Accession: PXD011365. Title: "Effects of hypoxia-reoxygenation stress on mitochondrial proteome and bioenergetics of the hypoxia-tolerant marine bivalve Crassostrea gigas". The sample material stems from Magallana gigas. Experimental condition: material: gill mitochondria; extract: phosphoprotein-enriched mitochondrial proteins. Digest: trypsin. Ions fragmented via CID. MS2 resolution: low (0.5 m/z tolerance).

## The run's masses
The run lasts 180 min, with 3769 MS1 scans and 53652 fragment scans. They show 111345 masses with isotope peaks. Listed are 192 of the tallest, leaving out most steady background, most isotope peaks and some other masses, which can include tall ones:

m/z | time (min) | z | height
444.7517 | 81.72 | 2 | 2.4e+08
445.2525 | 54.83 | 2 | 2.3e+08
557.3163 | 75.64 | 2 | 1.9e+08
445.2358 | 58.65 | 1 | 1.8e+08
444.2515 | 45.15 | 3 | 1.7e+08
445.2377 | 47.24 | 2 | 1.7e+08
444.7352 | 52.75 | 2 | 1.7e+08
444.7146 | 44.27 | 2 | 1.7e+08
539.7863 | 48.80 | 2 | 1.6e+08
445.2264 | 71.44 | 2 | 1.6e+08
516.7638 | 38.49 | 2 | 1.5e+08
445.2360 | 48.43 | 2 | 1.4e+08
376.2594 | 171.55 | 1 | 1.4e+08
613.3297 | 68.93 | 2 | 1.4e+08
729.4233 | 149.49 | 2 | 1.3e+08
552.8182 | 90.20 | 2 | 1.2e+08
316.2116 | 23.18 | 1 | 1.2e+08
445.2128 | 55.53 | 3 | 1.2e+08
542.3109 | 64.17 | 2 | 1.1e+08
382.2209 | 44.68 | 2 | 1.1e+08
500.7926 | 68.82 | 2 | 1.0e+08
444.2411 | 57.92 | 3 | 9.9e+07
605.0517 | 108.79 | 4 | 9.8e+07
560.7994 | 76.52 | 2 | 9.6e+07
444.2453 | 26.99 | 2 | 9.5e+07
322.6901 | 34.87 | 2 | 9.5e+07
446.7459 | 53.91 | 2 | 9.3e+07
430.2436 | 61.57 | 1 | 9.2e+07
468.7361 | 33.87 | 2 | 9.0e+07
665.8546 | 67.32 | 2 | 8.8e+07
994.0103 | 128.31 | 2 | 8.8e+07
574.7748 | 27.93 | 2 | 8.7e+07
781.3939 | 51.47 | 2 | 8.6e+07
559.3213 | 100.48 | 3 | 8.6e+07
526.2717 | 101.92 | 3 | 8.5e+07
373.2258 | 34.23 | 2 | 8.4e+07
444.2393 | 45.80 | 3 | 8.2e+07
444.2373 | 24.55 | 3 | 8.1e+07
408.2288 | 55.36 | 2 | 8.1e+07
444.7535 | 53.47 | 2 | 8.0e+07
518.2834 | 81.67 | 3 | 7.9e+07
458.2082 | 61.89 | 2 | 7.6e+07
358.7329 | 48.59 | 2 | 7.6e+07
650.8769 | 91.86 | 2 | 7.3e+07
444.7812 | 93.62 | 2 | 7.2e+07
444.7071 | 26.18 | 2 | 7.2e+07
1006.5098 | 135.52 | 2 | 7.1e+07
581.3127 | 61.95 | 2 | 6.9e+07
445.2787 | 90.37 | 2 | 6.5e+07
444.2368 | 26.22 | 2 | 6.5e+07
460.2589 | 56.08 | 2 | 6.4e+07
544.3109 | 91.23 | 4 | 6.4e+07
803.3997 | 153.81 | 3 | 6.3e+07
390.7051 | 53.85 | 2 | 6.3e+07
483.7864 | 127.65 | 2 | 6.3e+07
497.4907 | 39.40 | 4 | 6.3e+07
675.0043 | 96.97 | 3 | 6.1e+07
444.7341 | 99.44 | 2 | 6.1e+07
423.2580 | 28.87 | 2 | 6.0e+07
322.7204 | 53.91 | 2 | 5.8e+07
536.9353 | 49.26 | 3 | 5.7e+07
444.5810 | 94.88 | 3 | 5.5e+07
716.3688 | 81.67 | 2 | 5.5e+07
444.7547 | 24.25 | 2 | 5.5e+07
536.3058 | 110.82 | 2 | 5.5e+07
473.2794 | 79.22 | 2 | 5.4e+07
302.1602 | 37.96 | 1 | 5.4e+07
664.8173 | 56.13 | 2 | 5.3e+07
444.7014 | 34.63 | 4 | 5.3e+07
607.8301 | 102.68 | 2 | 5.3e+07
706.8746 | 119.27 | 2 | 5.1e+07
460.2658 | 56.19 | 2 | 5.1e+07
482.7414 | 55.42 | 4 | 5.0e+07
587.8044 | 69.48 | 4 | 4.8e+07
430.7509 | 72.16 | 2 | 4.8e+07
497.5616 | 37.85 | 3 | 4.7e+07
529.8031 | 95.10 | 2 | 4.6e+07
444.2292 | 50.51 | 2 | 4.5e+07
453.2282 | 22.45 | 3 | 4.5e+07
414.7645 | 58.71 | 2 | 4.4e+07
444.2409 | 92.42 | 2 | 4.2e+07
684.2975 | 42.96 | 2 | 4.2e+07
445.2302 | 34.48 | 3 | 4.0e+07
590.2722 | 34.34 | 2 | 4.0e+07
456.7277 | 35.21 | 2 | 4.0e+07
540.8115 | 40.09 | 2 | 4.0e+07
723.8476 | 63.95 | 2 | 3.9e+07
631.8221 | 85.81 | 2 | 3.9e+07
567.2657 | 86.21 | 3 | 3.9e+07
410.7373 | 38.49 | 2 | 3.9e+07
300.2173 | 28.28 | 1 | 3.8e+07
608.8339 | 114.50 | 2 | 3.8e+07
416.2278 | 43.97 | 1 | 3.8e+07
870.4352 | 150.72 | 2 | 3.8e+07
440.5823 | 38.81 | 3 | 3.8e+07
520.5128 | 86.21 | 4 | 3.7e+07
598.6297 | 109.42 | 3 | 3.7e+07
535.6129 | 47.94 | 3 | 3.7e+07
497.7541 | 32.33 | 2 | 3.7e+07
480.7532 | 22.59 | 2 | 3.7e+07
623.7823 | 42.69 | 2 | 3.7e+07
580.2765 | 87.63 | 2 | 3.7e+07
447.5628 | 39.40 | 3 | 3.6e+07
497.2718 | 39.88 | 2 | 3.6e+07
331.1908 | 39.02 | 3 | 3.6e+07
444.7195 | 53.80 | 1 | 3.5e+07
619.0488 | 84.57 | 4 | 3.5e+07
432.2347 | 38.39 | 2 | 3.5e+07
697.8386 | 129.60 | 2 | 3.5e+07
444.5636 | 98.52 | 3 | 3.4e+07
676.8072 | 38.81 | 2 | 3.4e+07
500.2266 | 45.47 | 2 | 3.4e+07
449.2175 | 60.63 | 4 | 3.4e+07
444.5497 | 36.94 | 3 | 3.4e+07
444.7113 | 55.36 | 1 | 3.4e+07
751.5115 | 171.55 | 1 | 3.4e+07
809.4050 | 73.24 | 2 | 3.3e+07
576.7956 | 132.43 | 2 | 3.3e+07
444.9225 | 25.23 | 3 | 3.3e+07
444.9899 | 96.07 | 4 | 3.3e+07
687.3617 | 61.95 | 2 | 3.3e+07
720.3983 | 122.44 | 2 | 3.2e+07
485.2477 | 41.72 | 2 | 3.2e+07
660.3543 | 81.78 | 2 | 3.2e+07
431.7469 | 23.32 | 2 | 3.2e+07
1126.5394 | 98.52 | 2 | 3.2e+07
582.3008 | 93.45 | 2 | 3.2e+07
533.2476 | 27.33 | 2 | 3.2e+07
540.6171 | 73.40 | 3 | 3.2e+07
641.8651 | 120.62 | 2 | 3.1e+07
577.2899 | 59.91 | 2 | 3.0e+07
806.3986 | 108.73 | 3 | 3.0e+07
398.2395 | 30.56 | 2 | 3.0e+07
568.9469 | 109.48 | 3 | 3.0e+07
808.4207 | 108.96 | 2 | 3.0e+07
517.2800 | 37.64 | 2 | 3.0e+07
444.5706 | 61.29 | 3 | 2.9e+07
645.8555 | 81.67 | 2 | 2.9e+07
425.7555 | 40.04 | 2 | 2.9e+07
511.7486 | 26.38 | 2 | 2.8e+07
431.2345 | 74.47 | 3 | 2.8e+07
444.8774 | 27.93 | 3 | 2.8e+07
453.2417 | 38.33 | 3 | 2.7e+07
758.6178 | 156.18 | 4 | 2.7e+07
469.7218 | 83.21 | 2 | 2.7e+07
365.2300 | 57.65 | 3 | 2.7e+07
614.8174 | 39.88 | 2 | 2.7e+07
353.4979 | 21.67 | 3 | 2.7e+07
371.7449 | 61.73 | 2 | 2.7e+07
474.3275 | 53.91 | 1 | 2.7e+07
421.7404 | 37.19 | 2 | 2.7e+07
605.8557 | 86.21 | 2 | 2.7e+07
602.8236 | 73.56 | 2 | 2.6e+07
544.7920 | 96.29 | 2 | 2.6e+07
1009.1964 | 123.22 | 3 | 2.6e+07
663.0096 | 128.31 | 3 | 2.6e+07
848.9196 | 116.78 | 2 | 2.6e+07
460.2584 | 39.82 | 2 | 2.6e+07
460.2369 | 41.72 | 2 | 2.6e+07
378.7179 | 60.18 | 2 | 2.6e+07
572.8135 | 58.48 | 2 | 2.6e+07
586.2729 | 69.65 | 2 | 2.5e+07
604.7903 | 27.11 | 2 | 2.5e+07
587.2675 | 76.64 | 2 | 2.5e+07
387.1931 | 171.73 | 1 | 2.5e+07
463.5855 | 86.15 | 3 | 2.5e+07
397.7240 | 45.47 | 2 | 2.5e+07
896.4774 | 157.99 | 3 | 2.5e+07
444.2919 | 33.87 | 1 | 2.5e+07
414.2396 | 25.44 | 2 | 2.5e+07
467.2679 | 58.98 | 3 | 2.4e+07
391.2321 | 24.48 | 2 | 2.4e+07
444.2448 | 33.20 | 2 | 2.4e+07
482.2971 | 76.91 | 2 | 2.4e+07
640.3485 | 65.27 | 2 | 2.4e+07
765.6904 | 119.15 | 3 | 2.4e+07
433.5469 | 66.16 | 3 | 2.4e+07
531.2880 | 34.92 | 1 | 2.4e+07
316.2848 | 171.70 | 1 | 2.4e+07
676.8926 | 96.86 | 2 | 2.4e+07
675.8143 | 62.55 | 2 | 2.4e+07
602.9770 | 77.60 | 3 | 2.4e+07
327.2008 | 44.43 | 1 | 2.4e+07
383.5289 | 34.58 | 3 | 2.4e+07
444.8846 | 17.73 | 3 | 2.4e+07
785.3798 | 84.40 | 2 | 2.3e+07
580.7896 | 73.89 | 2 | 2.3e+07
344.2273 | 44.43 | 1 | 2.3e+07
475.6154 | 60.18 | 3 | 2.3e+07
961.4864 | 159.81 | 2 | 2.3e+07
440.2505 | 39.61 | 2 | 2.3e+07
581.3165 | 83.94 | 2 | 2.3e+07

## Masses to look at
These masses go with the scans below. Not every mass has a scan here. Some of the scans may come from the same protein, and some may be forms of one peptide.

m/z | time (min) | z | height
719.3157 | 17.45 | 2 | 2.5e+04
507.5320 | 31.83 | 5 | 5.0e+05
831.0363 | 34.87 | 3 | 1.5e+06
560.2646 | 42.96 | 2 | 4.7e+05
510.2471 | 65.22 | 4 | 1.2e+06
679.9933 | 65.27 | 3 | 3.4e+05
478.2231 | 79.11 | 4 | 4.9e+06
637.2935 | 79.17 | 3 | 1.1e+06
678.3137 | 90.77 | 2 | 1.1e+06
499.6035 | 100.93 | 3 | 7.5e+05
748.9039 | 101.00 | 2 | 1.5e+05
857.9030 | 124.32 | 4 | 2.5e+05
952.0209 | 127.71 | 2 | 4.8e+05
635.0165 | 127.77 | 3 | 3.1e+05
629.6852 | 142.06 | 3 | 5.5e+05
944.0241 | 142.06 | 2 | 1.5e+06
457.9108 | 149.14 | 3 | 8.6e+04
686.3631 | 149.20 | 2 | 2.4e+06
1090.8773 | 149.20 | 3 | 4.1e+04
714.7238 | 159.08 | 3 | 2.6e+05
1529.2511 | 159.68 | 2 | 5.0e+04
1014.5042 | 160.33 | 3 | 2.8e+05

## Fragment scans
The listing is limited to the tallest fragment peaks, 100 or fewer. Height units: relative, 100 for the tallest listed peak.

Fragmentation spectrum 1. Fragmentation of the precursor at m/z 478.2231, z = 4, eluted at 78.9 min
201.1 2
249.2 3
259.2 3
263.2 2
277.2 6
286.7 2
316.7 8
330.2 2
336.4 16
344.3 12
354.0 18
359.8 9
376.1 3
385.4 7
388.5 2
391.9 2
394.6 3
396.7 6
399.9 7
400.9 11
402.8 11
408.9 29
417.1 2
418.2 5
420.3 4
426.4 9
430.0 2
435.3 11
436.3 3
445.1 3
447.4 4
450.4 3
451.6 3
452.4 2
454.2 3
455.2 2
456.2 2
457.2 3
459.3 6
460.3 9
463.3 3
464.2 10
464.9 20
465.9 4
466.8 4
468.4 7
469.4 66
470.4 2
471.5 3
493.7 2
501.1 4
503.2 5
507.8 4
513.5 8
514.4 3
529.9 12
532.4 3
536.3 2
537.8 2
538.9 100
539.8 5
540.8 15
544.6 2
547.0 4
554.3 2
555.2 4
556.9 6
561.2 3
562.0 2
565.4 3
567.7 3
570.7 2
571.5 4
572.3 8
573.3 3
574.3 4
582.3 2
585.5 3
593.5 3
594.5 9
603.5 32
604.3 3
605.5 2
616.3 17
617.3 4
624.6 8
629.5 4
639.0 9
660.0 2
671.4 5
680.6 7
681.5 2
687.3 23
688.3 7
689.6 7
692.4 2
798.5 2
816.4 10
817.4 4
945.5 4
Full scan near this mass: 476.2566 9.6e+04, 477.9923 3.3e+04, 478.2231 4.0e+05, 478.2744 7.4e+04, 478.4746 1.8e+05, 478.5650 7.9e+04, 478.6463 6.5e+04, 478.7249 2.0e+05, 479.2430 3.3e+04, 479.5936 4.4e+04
Proposed peptide: EGGKFDAEEFEVHPYR
How sure: 99%
Assignments: y5^2+ 336.4, y8^3+ 359.8, y6^2+ 400.9, y9^3+ 402.8, b8-H2O^2+ 408.9, y10^3+ 426.4, y3 435.3, y3 M+1 436.3, y11^3+ 464.9, y8-H2O^2+ 529.9, y8^2+ 538.9, y4 572.3, y4 M+1 573.3, y15^3+ or y9-H2O^2+ 594.5, y9^2+ 603.5, b6-H2O 616.3, y10^2+ 639.0, y5 671.4, b7-H2O or y11-H2O^2+ 687.3, b8-H2O 816.4, b8-H2O M+1 817.4

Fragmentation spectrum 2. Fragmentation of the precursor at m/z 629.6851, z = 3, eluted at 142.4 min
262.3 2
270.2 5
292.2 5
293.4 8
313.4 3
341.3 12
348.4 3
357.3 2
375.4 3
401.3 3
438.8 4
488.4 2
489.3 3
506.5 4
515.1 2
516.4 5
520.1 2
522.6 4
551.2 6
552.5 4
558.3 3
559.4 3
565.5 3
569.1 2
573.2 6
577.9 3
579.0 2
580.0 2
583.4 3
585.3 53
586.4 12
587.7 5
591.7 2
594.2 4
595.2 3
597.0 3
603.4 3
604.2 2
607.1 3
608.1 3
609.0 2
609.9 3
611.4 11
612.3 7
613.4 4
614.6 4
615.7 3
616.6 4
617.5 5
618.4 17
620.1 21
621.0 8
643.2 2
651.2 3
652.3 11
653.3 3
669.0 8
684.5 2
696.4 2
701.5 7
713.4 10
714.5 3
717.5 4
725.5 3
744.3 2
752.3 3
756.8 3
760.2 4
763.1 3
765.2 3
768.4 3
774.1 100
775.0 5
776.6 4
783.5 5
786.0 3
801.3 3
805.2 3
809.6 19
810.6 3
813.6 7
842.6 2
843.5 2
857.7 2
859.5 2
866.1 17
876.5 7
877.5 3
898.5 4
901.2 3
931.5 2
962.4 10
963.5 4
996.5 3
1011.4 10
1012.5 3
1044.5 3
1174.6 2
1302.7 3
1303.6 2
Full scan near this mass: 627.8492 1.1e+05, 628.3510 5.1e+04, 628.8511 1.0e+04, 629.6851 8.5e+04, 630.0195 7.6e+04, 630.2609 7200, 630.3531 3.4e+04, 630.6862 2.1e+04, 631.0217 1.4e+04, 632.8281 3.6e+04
Proposed peptide: GVLAPLTMDIYQPILSR
How sure: 99%
Assignments: y2 262.3, b3 270.2, b4 341.3, y4 488.4, y5 585.3, y5 M+1 586.4, y10^2+ 618.4, b7 652.3, b7 M+1 653.3, y11^2+ 669.0, y6 713.4, y6 M+1 714.5, y13^2+ 774.1, b8 783.5, y14^2+ 809.6, y15^2+ 866.1, y7 876.5, y7 M+1 877.5, b9 898.5, b10 1011.4, b10 M+1 1012.5, b11 1174.6, b12 1302.7, b12 M+1 1303.6

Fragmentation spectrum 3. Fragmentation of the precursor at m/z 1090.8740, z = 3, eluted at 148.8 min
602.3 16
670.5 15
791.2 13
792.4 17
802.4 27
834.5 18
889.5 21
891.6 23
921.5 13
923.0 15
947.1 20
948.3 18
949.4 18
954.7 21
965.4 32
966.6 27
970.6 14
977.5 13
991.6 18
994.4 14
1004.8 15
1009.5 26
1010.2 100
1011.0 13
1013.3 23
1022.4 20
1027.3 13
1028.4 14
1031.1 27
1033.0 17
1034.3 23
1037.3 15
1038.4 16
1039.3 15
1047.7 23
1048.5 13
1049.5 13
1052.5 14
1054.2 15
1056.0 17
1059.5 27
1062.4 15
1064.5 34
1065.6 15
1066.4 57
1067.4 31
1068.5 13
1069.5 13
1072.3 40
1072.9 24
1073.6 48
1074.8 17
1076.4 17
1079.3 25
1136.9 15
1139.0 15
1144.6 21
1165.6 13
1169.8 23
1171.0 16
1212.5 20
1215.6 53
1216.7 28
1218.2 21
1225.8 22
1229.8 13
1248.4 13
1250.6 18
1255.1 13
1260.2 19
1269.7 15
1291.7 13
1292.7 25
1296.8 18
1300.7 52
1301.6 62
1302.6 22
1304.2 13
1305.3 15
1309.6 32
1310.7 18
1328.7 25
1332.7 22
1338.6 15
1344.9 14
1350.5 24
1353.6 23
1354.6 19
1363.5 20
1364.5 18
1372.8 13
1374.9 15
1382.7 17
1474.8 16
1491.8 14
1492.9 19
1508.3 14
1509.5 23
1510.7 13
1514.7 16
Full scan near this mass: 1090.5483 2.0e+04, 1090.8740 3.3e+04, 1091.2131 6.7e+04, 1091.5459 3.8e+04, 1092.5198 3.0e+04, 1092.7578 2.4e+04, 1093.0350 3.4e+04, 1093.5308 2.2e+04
Proposed peptide: unassigned

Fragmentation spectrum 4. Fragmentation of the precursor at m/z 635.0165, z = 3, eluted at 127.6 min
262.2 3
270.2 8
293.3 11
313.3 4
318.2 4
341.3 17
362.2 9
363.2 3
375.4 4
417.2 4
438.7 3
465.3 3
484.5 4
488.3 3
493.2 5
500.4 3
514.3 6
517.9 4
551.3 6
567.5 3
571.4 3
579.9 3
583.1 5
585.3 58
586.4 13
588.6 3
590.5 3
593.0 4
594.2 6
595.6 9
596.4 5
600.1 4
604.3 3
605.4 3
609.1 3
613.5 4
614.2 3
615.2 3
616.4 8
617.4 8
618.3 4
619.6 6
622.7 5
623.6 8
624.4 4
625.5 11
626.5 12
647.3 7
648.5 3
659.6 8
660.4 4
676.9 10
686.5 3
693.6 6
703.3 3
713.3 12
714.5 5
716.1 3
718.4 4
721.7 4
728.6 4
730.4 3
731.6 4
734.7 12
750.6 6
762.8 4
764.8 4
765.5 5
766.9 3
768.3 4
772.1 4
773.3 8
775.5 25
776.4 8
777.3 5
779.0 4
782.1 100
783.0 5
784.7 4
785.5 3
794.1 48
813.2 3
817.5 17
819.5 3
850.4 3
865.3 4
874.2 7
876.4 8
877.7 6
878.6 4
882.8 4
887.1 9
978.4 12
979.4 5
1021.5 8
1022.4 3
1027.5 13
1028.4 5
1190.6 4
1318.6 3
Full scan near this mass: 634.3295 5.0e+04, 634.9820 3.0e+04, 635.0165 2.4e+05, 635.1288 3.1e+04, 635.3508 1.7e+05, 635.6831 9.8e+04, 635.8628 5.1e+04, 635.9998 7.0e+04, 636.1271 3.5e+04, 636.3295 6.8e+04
Relative to scan 2, the neutral mass is about 15.99 Da heavier. Recurring here: that scan's b3, b4, y2, y4, y5, y6 and y7. Moved by the same mass, divided by the ion's charge: that scan's b10 to 1027.5, b11 to 1190.6, b12 to 1318.6, y10^2+ to 626.5, y11^2+ to 676.9.
Proposed peptide: GVLAPLTM(ox)DIYQPILSR
How sure: 99%
Assignments: y2 262.2, b3 270.2, y5^2+ 293.3, b4 341.3, y4 488.3, b6 551.3, y5 585.3, y5 M+1 586.4, b11^2+ 595.6, y10^2+ 626.5, b12^2+ 659.6, y11^2+ 676.9, y6 713.3, y13^2+ 782.1, y14^2+ 817.5, y7 876.4, b10 1027.5, b10 M+1 1028.4, b11 1190.6, b12 1318.6

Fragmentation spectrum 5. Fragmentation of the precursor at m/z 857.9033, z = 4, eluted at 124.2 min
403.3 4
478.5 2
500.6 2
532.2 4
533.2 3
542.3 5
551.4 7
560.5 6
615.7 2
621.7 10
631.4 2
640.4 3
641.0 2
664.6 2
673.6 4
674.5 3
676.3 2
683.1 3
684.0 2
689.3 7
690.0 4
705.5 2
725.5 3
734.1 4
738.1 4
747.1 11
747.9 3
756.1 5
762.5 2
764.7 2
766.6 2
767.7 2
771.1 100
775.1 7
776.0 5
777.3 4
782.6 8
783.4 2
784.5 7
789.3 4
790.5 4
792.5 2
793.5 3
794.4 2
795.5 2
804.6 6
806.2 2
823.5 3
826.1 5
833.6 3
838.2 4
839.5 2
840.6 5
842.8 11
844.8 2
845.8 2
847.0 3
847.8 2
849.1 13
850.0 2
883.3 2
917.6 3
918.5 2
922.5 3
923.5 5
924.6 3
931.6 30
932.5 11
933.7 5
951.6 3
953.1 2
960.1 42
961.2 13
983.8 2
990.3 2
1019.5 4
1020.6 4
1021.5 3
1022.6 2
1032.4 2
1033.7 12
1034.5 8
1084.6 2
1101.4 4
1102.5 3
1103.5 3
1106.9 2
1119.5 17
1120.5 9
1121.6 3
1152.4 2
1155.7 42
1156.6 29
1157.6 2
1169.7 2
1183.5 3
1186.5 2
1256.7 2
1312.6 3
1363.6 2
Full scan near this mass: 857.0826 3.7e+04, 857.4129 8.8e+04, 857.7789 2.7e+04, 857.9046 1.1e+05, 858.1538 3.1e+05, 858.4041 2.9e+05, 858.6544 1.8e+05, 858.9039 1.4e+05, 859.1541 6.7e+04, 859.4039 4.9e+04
Proposed peptide: FLHDEFQTTPFFGPNSPGIGDTDDKYMPVR
How sure: 99%
Assignments: y17^3+ 621.7, b12-H2O^2+ 747.1, y21^3+ 771.1, b6 789.3, y6 793.5, y17^2+ 931.6, y18^2+ 960.1, y19^2+ 1033.7, b9 1119.5, b9 M+1 1120.5, y21^2+ 1155.7

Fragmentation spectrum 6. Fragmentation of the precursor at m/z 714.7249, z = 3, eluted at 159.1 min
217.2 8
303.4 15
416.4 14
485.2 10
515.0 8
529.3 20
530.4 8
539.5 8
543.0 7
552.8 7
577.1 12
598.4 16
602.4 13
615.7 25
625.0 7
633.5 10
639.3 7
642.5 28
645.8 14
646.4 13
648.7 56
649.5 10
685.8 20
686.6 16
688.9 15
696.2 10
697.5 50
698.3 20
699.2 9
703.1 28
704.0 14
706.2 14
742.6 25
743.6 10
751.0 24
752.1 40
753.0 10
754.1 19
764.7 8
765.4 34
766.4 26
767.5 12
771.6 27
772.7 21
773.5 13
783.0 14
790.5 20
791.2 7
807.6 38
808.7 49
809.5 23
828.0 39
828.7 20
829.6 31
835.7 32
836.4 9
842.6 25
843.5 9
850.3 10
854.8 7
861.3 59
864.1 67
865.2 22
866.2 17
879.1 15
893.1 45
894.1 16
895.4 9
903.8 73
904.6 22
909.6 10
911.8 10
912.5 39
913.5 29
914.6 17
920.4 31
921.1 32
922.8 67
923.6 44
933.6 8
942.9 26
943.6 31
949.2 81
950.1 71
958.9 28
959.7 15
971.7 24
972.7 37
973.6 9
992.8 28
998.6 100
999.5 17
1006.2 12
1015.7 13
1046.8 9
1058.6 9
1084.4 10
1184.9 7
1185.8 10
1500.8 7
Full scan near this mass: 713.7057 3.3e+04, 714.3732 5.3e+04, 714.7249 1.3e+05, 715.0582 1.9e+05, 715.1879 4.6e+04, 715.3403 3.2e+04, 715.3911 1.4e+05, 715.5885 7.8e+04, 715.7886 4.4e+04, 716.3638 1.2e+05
Proposed peptide: SAVGAVIEEDLSEAELIIGVK
How sure: 90%
Assignments: y3 303.4, y4 416.4, b6 485.2, y5 529.3, y5 M+1 530.4, b11^2+ 543.0, b7 598.4, y6 642.5, b15^2+ 751.0, y7 771.6, b16^2+ 807.6, y15^2+ 829.6, y8 842.6, y8 M+1 843.5, b17-H2O^2+ 854.8, b17^2+ 864.1, y16^2+ 879.1, b18^2+ 920.4, y18^2+ 942.9, b19^2+ 949.2, y9 971.7, y19^2+ 992.8, b20^2+ 998.6, y10 1058.6, b11 1084.4, b15 1500.8

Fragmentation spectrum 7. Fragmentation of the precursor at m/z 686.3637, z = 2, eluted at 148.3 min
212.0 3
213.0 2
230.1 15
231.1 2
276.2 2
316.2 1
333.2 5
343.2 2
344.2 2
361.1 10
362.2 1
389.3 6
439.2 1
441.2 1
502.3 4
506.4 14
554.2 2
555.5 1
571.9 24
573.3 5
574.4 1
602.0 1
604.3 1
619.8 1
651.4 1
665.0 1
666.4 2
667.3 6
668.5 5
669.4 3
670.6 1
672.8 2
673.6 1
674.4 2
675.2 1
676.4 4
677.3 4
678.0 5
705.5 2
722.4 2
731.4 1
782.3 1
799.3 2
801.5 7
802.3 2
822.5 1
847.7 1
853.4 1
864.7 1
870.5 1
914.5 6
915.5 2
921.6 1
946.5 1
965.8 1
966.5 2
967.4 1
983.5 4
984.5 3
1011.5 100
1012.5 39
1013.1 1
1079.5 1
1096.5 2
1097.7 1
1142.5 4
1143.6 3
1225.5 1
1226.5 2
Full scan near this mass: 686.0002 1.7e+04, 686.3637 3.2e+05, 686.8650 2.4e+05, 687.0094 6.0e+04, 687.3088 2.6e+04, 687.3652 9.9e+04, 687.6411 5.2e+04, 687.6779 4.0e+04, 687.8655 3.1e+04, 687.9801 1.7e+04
Proposed peptide: DNMPLLDAIIEK
How sure: 99%
Assignments: b2-H2O 212.0, b2 230.1, a3 333.2, b3-NH3 344.2, b3 361.1, b3 M+1 362.2, y3 389.3, y4 502.3, y9^2+ 506.4, b5-NH3 554.2, y10^2+ 571.9, y5 573.3, y5 M+1 574.4, b6-NH3 667.3, precursor-H2O^2+ 677.3, y7 801.5, y7 M+1 802.3, y8 914.5, y8 M+1 915.5, b9 983.5, b9 M+1 984.5, y9 1011.5, y9 M+1 1012.5, b10 1096.5, y10 1142.5, y10 M+1 1143.6

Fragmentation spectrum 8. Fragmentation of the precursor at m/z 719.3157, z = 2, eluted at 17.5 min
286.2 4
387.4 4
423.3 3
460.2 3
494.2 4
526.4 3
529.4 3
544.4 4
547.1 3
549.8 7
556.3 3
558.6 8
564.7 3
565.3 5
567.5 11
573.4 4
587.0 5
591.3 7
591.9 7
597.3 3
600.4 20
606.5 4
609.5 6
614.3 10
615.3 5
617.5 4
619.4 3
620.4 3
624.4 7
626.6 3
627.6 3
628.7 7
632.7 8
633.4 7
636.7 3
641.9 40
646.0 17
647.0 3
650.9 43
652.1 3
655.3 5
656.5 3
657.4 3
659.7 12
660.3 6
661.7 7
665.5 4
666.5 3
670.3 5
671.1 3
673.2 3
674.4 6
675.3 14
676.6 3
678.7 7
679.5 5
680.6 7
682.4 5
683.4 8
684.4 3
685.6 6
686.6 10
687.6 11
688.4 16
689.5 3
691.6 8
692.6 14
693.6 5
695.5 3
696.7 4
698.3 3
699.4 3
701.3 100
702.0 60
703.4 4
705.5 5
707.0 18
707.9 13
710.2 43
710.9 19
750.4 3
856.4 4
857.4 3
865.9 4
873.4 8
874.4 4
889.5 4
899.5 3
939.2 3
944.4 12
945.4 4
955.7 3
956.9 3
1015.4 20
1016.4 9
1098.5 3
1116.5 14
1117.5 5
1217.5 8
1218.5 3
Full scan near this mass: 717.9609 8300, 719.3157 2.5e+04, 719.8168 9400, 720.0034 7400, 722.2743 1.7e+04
Proposed peptide: YHAGSGDGGAAATTTT
How sure: 99%
Assignments: y4 423.3, y5 494.2, y6 565.3, b15-H2O^2+ 650.9, b15^2+ 659.7, b7-H2O 670.3, y8-H2O 675.3, b7 688.4, b7 M+1 689.5, precursor-H2O^2+ 710.2, y9 750.4, b10 873.4, b10 M+1 874.4, b11 944.4, b11 M+1 945.4, b12 1015.4, b12 M+1 1016.4, b13-H2O 1098.5, b13 1116.5, b13 M+1 1117.5, b14 1217.5, b14 M+1 1218.5

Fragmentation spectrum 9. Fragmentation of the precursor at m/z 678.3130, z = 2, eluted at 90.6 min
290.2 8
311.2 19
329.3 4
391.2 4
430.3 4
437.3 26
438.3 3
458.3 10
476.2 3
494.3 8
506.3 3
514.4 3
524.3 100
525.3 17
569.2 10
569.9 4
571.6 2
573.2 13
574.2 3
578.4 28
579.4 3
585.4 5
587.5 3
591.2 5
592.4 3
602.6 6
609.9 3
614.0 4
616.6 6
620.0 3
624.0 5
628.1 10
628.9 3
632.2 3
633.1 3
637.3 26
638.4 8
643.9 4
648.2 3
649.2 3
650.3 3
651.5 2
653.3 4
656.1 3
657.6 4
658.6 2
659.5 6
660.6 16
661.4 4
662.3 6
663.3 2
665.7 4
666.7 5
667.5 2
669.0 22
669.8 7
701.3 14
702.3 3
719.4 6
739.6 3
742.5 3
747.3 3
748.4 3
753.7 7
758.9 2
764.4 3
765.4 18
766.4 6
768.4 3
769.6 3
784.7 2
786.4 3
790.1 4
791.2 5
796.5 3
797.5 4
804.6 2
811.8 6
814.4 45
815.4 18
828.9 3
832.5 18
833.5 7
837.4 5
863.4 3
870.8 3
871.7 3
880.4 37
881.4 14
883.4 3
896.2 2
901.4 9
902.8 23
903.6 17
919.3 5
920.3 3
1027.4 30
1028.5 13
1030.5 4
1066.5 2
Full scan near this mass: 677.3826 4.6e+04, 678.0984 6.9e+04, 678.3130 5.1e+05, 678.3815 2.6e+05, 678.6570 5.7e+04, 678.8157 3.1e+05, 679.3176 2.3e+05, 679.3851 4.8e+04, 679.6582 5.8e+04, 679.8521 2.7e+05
Proposed peptide: EAQFDQISFDR
How sure: 99%
Assignments: y2 290.2, b3-H2O 311.2, y3 437.3, y3 M+1 438.3, b4-H2O 458.3, b4 476.2, y4-H2O 506.3, y4 524.3, y4 M+1 525.3, b5-H2O 573.2, y9^2+ 578.4, b5 591.2, y5 637.3, y5 M+1 638.4, b6-H2O 701.3, b6 719.4, y6-NH3 748.4, y6 765.4, y6 M+1 766.4, b7-H2O 814.4, b7 832.5, b7 M+1 833.5, y7 880.4, y7 M+1 881.4, b8-H2O 901.4, y8 1027.4, y8 M+1 1028.5, b9 1066.5

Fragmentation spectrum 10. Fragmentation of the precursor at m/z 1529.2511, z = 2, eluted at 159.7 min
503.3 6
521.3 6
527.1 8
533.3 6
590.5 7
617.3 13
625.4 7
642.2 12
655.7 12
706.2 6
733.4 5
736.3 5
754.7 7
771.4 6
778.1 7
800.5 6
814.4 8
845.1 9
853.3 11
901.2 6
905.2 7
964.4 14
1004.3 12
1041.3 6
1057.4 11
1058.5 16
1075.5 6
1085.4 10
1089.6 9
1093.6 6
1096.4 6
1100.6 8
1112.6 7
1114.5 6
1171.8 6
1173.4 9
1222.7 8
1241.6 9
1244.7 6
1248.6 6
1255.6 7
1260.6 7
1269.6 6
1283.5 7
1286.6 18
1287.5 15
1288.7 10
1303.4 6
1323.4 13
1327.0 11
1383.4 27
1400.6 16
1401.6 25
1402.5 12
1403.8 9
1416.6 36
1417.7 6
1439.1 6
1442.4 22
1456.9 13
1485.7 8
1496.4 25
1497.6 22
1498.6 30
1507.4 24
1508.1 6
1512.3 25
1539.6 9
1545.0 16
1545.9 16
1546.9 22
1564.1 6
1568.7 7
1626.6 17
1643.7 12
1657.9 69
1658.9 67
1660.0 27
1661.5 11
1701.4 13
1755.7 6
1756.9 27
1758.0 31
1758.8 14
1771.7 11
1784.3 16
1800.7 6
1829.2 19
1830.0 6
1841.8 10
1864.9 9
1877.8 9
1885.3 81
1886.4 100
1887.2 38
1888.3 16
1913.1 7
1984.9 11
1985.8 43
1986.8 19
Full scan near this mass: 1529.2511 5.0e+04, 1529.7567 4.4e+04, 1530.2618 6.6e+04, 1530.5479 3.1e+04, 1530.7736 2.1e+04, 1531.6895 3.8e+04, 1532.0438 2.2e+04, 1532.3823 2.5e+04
Against scan 6, this peptide measures about 915.33 Da heavier. Shared peaks include scan 6's y6, y7 and y10. Shifted by that mass: scan 6's b6 to 1400.6 (b13 here).
Proposed peptide: AYNM(ox)QEYSAVGAVIEEDLSEAELIIGVK
How sure: 90%
Assignments: y6-NH3 625.4, y6 642.2, b6-NH3 736.3, y7 771.4, b9-NH3 1057.4, y10 1058.5, y11 1171.8, b10 1173.4, y12-NH3 1269.6, b12-H2O 1283.5, y12 1286.6, y12 M+1 1287.5, b13-NH3 1383.4, b13 1400.6, y14 1545.0, y14 M+1 1545.9, y15 1657.9, y15 M+1 1658.9, y16 1756.9, y16 M+1 1758.0, b16 1771.7, y18 1885.3, y18 M+1 1886.4

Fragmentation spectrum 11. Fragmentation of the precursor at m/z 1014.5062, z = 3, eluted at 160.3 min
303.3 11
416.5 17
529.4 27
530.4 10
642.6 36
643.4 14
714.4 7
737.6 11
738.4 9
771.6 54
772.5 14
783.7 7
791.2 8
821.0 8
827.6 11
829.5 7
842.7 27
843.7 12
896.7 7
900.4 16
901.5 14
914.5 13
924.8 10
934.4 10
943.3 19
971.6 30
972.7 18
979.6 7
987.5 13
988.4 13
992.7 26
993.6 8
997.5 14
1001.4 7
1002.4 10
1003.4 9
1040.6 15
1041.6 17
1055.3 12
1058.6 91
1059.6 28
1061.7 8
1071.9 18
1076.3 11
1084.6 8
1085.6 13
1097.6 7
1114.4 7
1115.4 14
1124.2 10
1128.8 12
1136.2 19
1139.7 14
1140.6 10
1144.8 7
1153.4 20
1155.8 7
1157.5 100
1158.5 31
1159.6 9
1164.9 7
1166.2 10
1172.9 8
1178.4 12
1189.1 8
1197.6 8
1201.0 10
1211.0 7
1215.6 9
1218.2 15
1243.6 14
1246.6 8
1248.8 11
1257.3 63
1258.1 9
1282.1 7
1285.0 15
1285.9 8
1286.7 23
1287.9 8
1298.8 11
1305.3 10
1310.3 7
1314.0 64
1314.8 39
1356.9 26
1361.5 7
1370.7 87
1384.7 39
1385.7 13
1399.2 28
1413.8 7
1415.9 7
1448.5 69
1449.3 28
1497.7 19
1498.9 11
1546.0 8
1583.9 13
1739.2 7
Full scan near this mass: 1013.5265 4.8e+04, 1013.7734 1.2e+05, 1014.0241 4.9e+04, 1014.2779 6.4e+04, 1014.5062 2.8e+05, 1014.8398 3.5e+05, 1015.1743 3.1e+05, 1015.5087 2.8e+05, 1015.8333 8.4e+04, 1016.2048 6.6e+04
Relative to scan 10, the neutral mass is about 15.99 Da lighter. Shared peaks include that scan's y6, y7, y10 and y12. Moved by the same mass: that scan's b10 to 1157.5, b13 to 1384.7.
Proposed peptide: AYNMQEYSAVGAVIEEDLSEAELIIGVK
How sure: 99%
Assignments: y3 303.3, y4 416.5, y5 529.4, y5 M+1 530.4, y6 642.6, y6 M+1 643.4, y7 771.6, y7 M+1 772.5, y15^2+ 829.5, y8 842.7, y8 M+1 843.7, b7 900.4, y17^2+ 914.5, y18^2+ 943.3, y9 971.6, y9 M+1 972.7, b8 987.5, y19^2+ or b18^2+ 992.7, y10-H2O or b9-H2O 1040.6, y10-NH3 or b9-NH3 1041.6, y10 1058.6, y10 M+1 1059.6, y21^2+ 1071.9, b21^2+ 1136.2, y22^2+ 1153.4, b10 1157.5, b10 M+1 1158.5, b11-NH3 1197.6, b22^2+ 1201.0, b23^2+ 1257.3, y24^2+ 1282.1, y12 1286.7, y12 M+1 1287.9, b24^2+ 1314.0, b13 1384.7, b13 M+1 1385.7, y13 1415.9, b27^2+ 1448.5, b14 1497.7, b14 M+1 1498.9

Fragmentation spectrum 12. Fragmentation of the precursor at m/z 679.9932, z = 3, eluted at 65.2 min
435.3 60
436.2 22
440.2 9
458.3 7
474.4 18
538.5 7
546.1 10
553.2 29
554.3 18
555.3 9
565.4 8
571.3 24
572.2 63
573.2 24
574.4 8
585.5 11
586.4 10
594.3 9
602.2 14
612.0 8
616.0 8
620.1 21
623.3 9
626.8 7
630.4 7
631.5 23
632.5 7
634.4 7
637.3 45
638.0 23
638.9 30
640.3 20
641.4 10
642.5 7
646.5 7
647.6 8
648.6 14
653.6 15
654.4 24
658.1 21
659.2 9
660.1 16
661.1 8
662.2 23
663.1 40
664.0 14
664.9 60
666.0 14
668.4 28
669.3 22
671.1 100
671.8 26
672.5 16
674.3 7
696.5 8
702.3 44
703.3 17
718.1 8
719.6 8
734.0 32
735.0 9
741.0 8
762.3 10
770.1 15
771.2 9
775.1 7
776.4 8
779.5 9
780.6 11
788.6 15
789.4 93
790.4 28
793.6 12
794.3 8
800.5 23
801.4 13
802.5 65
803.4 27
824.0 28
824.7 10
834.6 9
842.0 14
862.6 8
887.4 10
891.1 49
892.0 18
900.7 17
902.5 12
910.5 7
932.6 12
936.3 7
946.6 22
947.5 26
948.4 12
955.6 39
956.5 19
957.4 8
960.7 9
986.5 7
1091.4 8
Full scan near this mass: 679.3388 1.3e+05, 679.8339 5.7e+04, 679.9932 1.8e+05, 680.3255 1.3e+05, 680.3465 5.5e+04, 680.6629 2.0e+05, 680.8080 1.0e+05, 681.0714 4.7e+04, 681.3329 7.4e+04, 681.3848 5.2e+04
Against scan 1, this peptide measures about 128.09 Da heavier. The peaks in common include that scan's y3, y4, y5 and y10^2+.
Proposed peptide: KEGGKFDAEEFEVHPYR
How sure: 99%
Assignments: y3 435.3, y3 M+1 436.2, y4 572.2, y4 M+1 573.2, y16^3+ 637.3, y10^2+ 638.9, y5 671.1, precursor-H2O^3+ 674.3, y11^2+ 696.5, b13^2+ 734.0, b7 762.3, y12^2+ 770.1, y6 800.5, y6 M+1 801.4, b14^2+ 802.5, y14^2+ 862.6, y15^2+ 891.1, b16^2+ 932.6, y7 947.5, y7 M+1 948.4, y16^2+ 955.6, b10 1091.4

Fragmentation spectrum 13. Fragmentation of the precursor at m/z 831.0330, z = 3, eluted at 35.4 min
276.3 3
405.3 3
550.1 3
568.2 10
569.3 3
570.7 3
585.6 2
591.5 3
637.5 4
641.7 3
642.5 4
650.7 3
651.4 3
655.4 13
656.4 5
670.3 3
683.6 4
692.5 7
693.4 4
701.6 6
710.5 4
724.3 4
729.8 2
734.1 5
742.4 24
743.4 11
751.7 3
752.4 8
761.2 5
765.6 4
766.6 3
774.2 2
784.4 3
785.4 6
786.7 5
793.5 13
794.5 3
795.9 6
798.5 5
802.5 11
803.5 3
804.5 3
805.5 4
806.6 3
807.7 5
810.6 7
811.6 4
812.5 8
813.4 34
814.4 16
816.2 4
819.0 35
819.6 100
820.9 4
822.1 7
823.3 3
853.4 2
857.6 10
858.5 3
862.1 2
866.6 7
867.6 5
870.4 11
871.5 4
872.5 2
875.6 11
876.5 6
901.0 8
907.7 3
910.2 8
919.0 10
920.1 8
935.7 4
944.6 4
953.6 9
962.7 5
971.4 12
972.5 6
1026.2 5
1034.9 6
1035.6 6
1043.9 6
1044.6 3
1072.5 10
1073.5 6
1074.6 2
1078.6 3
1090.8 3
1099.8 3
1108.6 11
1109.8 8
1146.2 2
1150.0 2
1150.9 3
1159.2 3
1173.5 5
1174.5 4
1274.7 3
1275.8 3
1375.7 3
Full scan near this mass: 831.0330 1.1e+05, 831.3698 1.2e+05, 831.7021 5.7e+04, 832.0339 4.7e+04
Proposed peptide: YHAGSGDGGAAATTTTTTQSSYETR
How sure: 99%
Assignments: y2 276.3, y3 405.3, y4 568.2, y4 M+1 569.3, y5 655.4, y5 M+1 656.4, y6 742.4, y6 M+1 743.4, b9 or b18-H2O^2+ 802.5, y7 870.4, y7 M+1 871.5, b19^2+ 875.6, b20^2+ 919.0, b21-H2O^2+ or y8-H2O 953.6, y8 971.4, y8 M+1 972.5, y9 1072.5, y9 M+1 1073.5, b23^2+ 1108.6, y10 1173.5, y10 M+1 1174.5, y11 1274.7, y11 M+1 1275.8, y12 1375.7

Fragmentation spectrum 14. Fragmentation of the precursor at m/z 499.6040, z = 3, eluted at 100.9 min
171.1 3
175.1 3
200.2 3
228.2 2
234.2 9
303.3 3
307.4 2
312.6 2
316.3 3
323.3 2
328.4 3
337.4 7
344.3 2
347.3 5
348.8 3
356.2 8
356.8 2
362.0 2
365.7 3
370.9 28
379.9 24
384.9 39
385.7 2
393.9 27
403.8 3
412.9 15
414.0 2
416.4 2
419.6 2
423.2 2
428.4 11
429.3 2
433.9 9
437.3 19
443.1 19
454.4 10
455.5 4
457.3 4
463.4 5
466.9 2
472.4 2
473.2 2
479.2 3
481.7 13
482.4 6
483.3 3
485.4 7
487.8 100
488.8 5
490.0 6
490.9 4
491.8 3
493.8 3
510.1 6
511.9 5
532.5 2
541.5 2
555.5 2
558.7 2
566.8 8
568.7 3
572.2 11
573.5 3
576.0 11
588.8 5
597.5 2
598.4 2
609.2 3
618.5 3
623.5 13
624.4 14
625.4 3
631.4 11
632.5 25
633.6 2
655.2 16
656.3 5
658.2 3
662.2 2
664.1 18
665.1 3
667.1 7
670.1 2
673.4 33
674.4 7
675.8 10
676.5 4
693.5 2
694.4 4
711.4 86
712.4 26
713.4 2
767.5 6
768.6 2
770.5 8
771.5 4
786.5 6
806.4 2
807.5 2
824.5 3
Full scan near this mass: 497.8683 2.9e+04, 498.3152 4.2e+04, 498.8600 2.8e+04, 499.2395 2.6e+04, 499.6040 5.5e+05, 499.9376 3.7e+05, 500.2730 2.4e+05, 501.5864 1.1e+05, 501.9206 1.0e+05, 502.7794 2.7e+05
Proposed peptide: KGSALDTLSNYLSK
How sure: 99%
Assignments: y2 234.2, b4 344.3, y3 347.3, y6^2+ 356.2, b8-H2O^2+ 384.9, b8^2+ 393.9, y7^2+ 412.9, b9-H2O^2+ 428.4, b9^2+ 437.3, y8-H2O^2+ 454.4, b5 457.3, b11-H2O^2+ 566.8, b6 572.2, b11^2+ 576.0, b12-H2O^2+ 623.5, y5 624.4, y5 M+1 625.4, b12^2+ 632.5, b7 673.4, b7 M+1 674.4, b13^2+ or y13-H2O^2+ 675.8, y6 711.4, y6 M+1 712.4, b8 786.5, y7 824.5

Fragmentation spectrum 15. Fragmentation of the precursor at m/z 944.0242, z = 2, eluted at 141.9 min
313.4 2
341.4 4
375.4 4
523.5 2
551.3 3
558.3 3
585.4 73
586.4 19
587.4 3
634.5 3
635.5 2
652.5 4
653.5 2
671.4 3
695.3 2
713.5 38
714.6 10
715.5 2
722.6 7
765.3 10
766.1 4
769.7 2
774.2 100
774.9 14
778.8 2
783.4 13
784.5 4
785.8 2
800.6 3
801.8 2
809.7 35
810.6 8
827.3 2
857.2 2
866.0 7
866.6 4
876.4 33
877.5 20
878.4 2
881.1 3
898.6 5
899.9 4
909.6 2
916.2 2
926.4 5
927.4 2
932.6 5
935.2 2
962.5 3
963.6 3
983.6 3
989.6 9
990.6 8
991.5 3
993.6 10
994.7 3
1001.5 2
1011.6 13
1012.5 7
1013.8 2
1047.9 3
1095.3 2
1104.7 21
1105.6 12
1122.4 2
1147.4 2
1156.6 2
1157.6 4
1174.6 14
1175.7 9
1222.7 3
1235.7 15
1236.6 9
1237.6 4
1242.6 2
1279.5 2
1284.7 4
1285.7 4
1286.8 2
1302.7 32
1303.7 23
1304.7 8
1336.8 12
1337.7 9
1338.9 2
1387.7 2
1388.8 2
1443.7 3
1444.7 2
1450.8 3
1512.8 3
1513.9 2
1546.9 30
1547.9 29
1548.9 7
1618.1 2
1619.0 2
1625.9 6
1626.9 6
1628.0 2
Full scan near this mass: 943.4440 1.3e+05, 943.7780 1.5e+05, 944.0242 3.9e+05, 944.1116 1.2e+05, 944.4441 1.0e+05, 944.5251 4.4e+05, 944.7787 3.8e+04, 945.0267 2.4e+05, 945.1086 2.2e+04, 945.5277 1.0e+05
The same neutral mass as scan 2, at another charge. The peaks in common include scan 2's b10, b11, b12, y5, y6, y7, y13^2+ and y14^2+.
Proposed peptide: GVLAPLTMDIYQPILSR
How sure: 99%
Assignments: b4 341.4, y3 375.4, b6 551.3, y5 585.4, y5 M+1 586.4, b7-H2O 634.5, b7 652.5, b7 M+1 653.5, y6 713.5, y6 M+1 714.6, y13^2+ 774.2, b8 783.4, b8 M+1 784.5, y14^2+ 809.7, y7 876.4, y7 M+1 877.5, b9 898.6, precursor-H2O^2+ 935.2, a10 983.6, y8 989.6, b10-H2O 993.6, b10-H2O M+1 994.7, b10 1011.6, b10 M+1 1012.5, y9 1104.7, y9 M+1 1105.6, b11-H2O 1156.6, b11 1174.6, b11 M+1 1175.7, y10 1235.7, y10 M+1 1236.6, b12-H2O 1284.7, b12-NH3 1285.7, b12-NH3 M+1 1286.8, b12 1302.7, b12 M+1 1303.7, y11 1336.8, y11 M+1 1337.7, b14 1512.8, b14 M+1 1513.9, y13 1546.9, y13 M+1 1547.9, b15 1625.9, b15 M+1 1626.9

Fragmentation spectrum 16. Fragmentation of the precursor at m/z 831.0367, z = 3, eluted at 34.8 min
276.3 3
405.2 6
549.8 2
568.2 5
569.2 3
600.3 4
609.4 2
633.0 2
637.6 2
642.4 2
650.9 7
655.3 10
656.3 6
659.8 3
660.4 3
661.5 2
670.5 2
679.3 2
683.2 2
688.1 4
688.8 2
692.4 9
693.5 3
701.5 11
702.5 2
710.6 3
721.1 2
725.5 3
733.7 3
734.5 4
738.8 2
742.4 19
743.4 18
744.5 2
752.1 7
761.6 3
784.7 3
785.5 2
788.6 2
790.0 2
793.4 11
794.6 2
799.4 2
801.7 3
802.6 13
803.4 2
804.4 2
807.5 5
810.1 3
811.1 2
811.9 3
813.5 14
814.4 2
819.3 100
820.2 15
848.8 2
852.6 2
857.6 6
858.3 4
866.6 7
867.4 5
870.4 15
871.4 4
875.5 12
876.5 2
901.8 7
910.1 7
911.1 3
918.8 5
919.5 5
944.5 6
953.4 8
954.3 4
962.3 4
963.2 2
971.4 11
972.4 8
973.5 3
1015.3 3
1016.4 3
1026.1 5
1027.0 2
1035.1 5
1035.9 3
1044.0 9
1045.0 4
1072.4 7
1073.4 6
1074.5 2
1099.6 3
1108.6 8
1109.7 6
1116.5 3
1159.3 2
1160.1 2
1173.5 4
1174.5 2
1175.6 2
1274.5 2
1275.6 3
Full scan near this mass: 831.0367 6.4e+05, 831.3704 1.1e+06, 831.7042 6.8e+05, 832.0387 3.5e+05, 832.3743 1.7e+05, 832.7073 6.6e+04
Same precursor as scan 13. Recurring here: scan 13's y4, y5, y6, y7, y8, y9, y10 and y11.
Proposed peptide: YHAGSGDGGAAATTTTTTQSSYETR
How sure: 99%
Assignments: y3 405.2, y4 568.2, y5 655.3, y5 M+1 656.3, b15^2+ 659.8, b16-H2O^2+ 701.5, y6 742.4, b18-H2O^2+ 802.6, y7 870.4, y7 M+1 871.4, b19^2+ 875.5, b11 944.5, b21-H2O^2+ or y8-H2O 953.4, y8 971.4, y8 M+1 972.4, b22^2+ 1044.0, y9 1072.4, b23^2+ 1108.6, b13 1116.5, y10 1173.5, y10 M+1 1174.5, y11 1274.5

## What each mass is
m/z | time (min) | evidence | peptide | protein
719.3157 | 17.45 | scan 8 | YHAGSGDGGAAATTTT | MARVEL domain-containing protein (A0A8W8K661)
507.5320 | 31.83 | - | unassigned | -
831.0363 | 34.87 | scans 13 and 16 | YHAGSGDGGAAATTTTTTQSSYETR | MARVEL domain-containing protein (A0A8W8K661)
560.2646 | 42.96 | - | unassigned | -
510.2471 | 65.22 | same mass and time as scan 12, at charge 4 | KEGGKFDAEEFEVHPYR | a variant or close relative of Alpha-aminoadipic semialdehyde synthase, mitochondrial (K1Q1Q9)
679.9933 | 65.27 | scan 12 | KEGGKFDAEEFEVHPYR | a variant or close relative of Alpha-aminoadipic semialdehyde synthase, mitochondrial (K1Q1Q9)
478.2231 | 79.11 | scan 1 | EGGKFDAEEFEVHPYR | a variant or close relative of Alpha-aminoadipic semialdehyde synthase, mitochondrial (K1Q1Q9)
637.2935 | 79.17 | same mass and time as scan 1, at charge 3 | EGGKFDAEEFEVHPYR | a variant or close relative of Alpha-aminoadipic semialdehyde synthase, mitochondrial (K1Q1Q9)
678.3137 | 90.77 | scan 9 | EAQFDQISFDR | GPR158/179 extracellular domain-containing protein (K1QCR0)
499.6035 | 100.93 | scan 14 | KGSALDTLSNYLSK | a variant or close relative of Alpha-aminoadipic semialdehyde synthase, mitochondrial (K1Q1Q9)
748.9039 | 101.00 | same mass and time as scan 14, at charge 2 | KGSALDTLSNYLSK | a variant or close relative of Alpha-aminoadipic semialdehyde synthase, mitochondrial (K1Q1Q9)
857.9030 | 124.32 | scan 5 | FLHDEFQTTPFFGPNSPGIGDTDDKYMPVR | GPR158/179 extracellular domain-containing protein (K1QCR0)
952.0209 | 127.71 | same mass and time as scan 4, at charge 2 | GVLAPLTM(ox)DIYQPILSR | a variant or close relative of Alpha-aminoadipic semialdehyde synthase, mitochondrial (K1Q1Q9)
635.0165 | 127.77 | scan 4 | GVLAPLTM(ox)DIYQPILSR | a variant or close relative of Alpha-aminoadipic semialdehyde synthase, mitochondrial (K1Q1Q9)
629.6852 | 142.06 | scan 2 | GVLAPLTMDIYQPILSR | a variant or close relative of Alpha-aminoadipic semialdehyde synthase, mitochondrial (K1Q1Q9)
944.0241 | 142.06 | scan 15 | GVLAPLTMDIYQPILSR | a variant or close relative of Alpha-aminoadipic semialdehyde synthase, mitochondrial (K1Q1Q9)
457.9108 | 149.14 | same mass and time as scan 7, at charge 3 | DNMPLLDAIIEK | Alpha-aminoadipic semialdehyde synthase, mitochondrial (K1Q1Q9)
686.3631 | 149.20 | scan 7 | DNMPLLDAIIEK | Alpha-aminoadipic semialdehyde synthase, mitochondrial (K1Q1Q9)
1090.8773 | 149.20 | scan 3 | unassigned | -
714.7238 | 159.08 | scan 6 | SAVGAVIEEDLSEAELIIGVK | Alpha-aminoadipic semialdehyde synthase, mitochondrial (K1Q1Q9)
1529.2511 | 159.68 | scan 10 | AYNM(ox)QEYSAVGAVIEEDLSEAELIIGVK | Alpha-aminoadipic semialdehyde synthase, mitochondrial (K1Q1Q9)
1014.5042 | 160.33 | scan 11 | AYNMQEYSAVGAVIEEDLSEAELIIGVK | Alpha-aminoadipic semialdehyde synthase, mitochondrial (K1Q1Q9)

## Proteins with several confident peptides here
- Scans 1, 2, 4, 6, 7, 10, 11, 12, 14 and 15: 7 peptides of Alpha-aminoadipic semialdehyde synthase, mitochondrial (CGI_10022642, K1Q1Q9, Magallana gigas) or of its close relatives.
- Scans 5 and 9: 2 peptides of GPR158/179 extracellular domain-containing protein (CGI_10023194, K1QCR0, Magallana gigas). These scans cover residues 247-276 and 443-453 of its 1033 residues.
- Scans 8, 13 and 16: 2 peptides of MARVEL domain-containing protein (A0A8W8K661, Magallana gigas). These scans cover residues 156-180 of its 183 residues.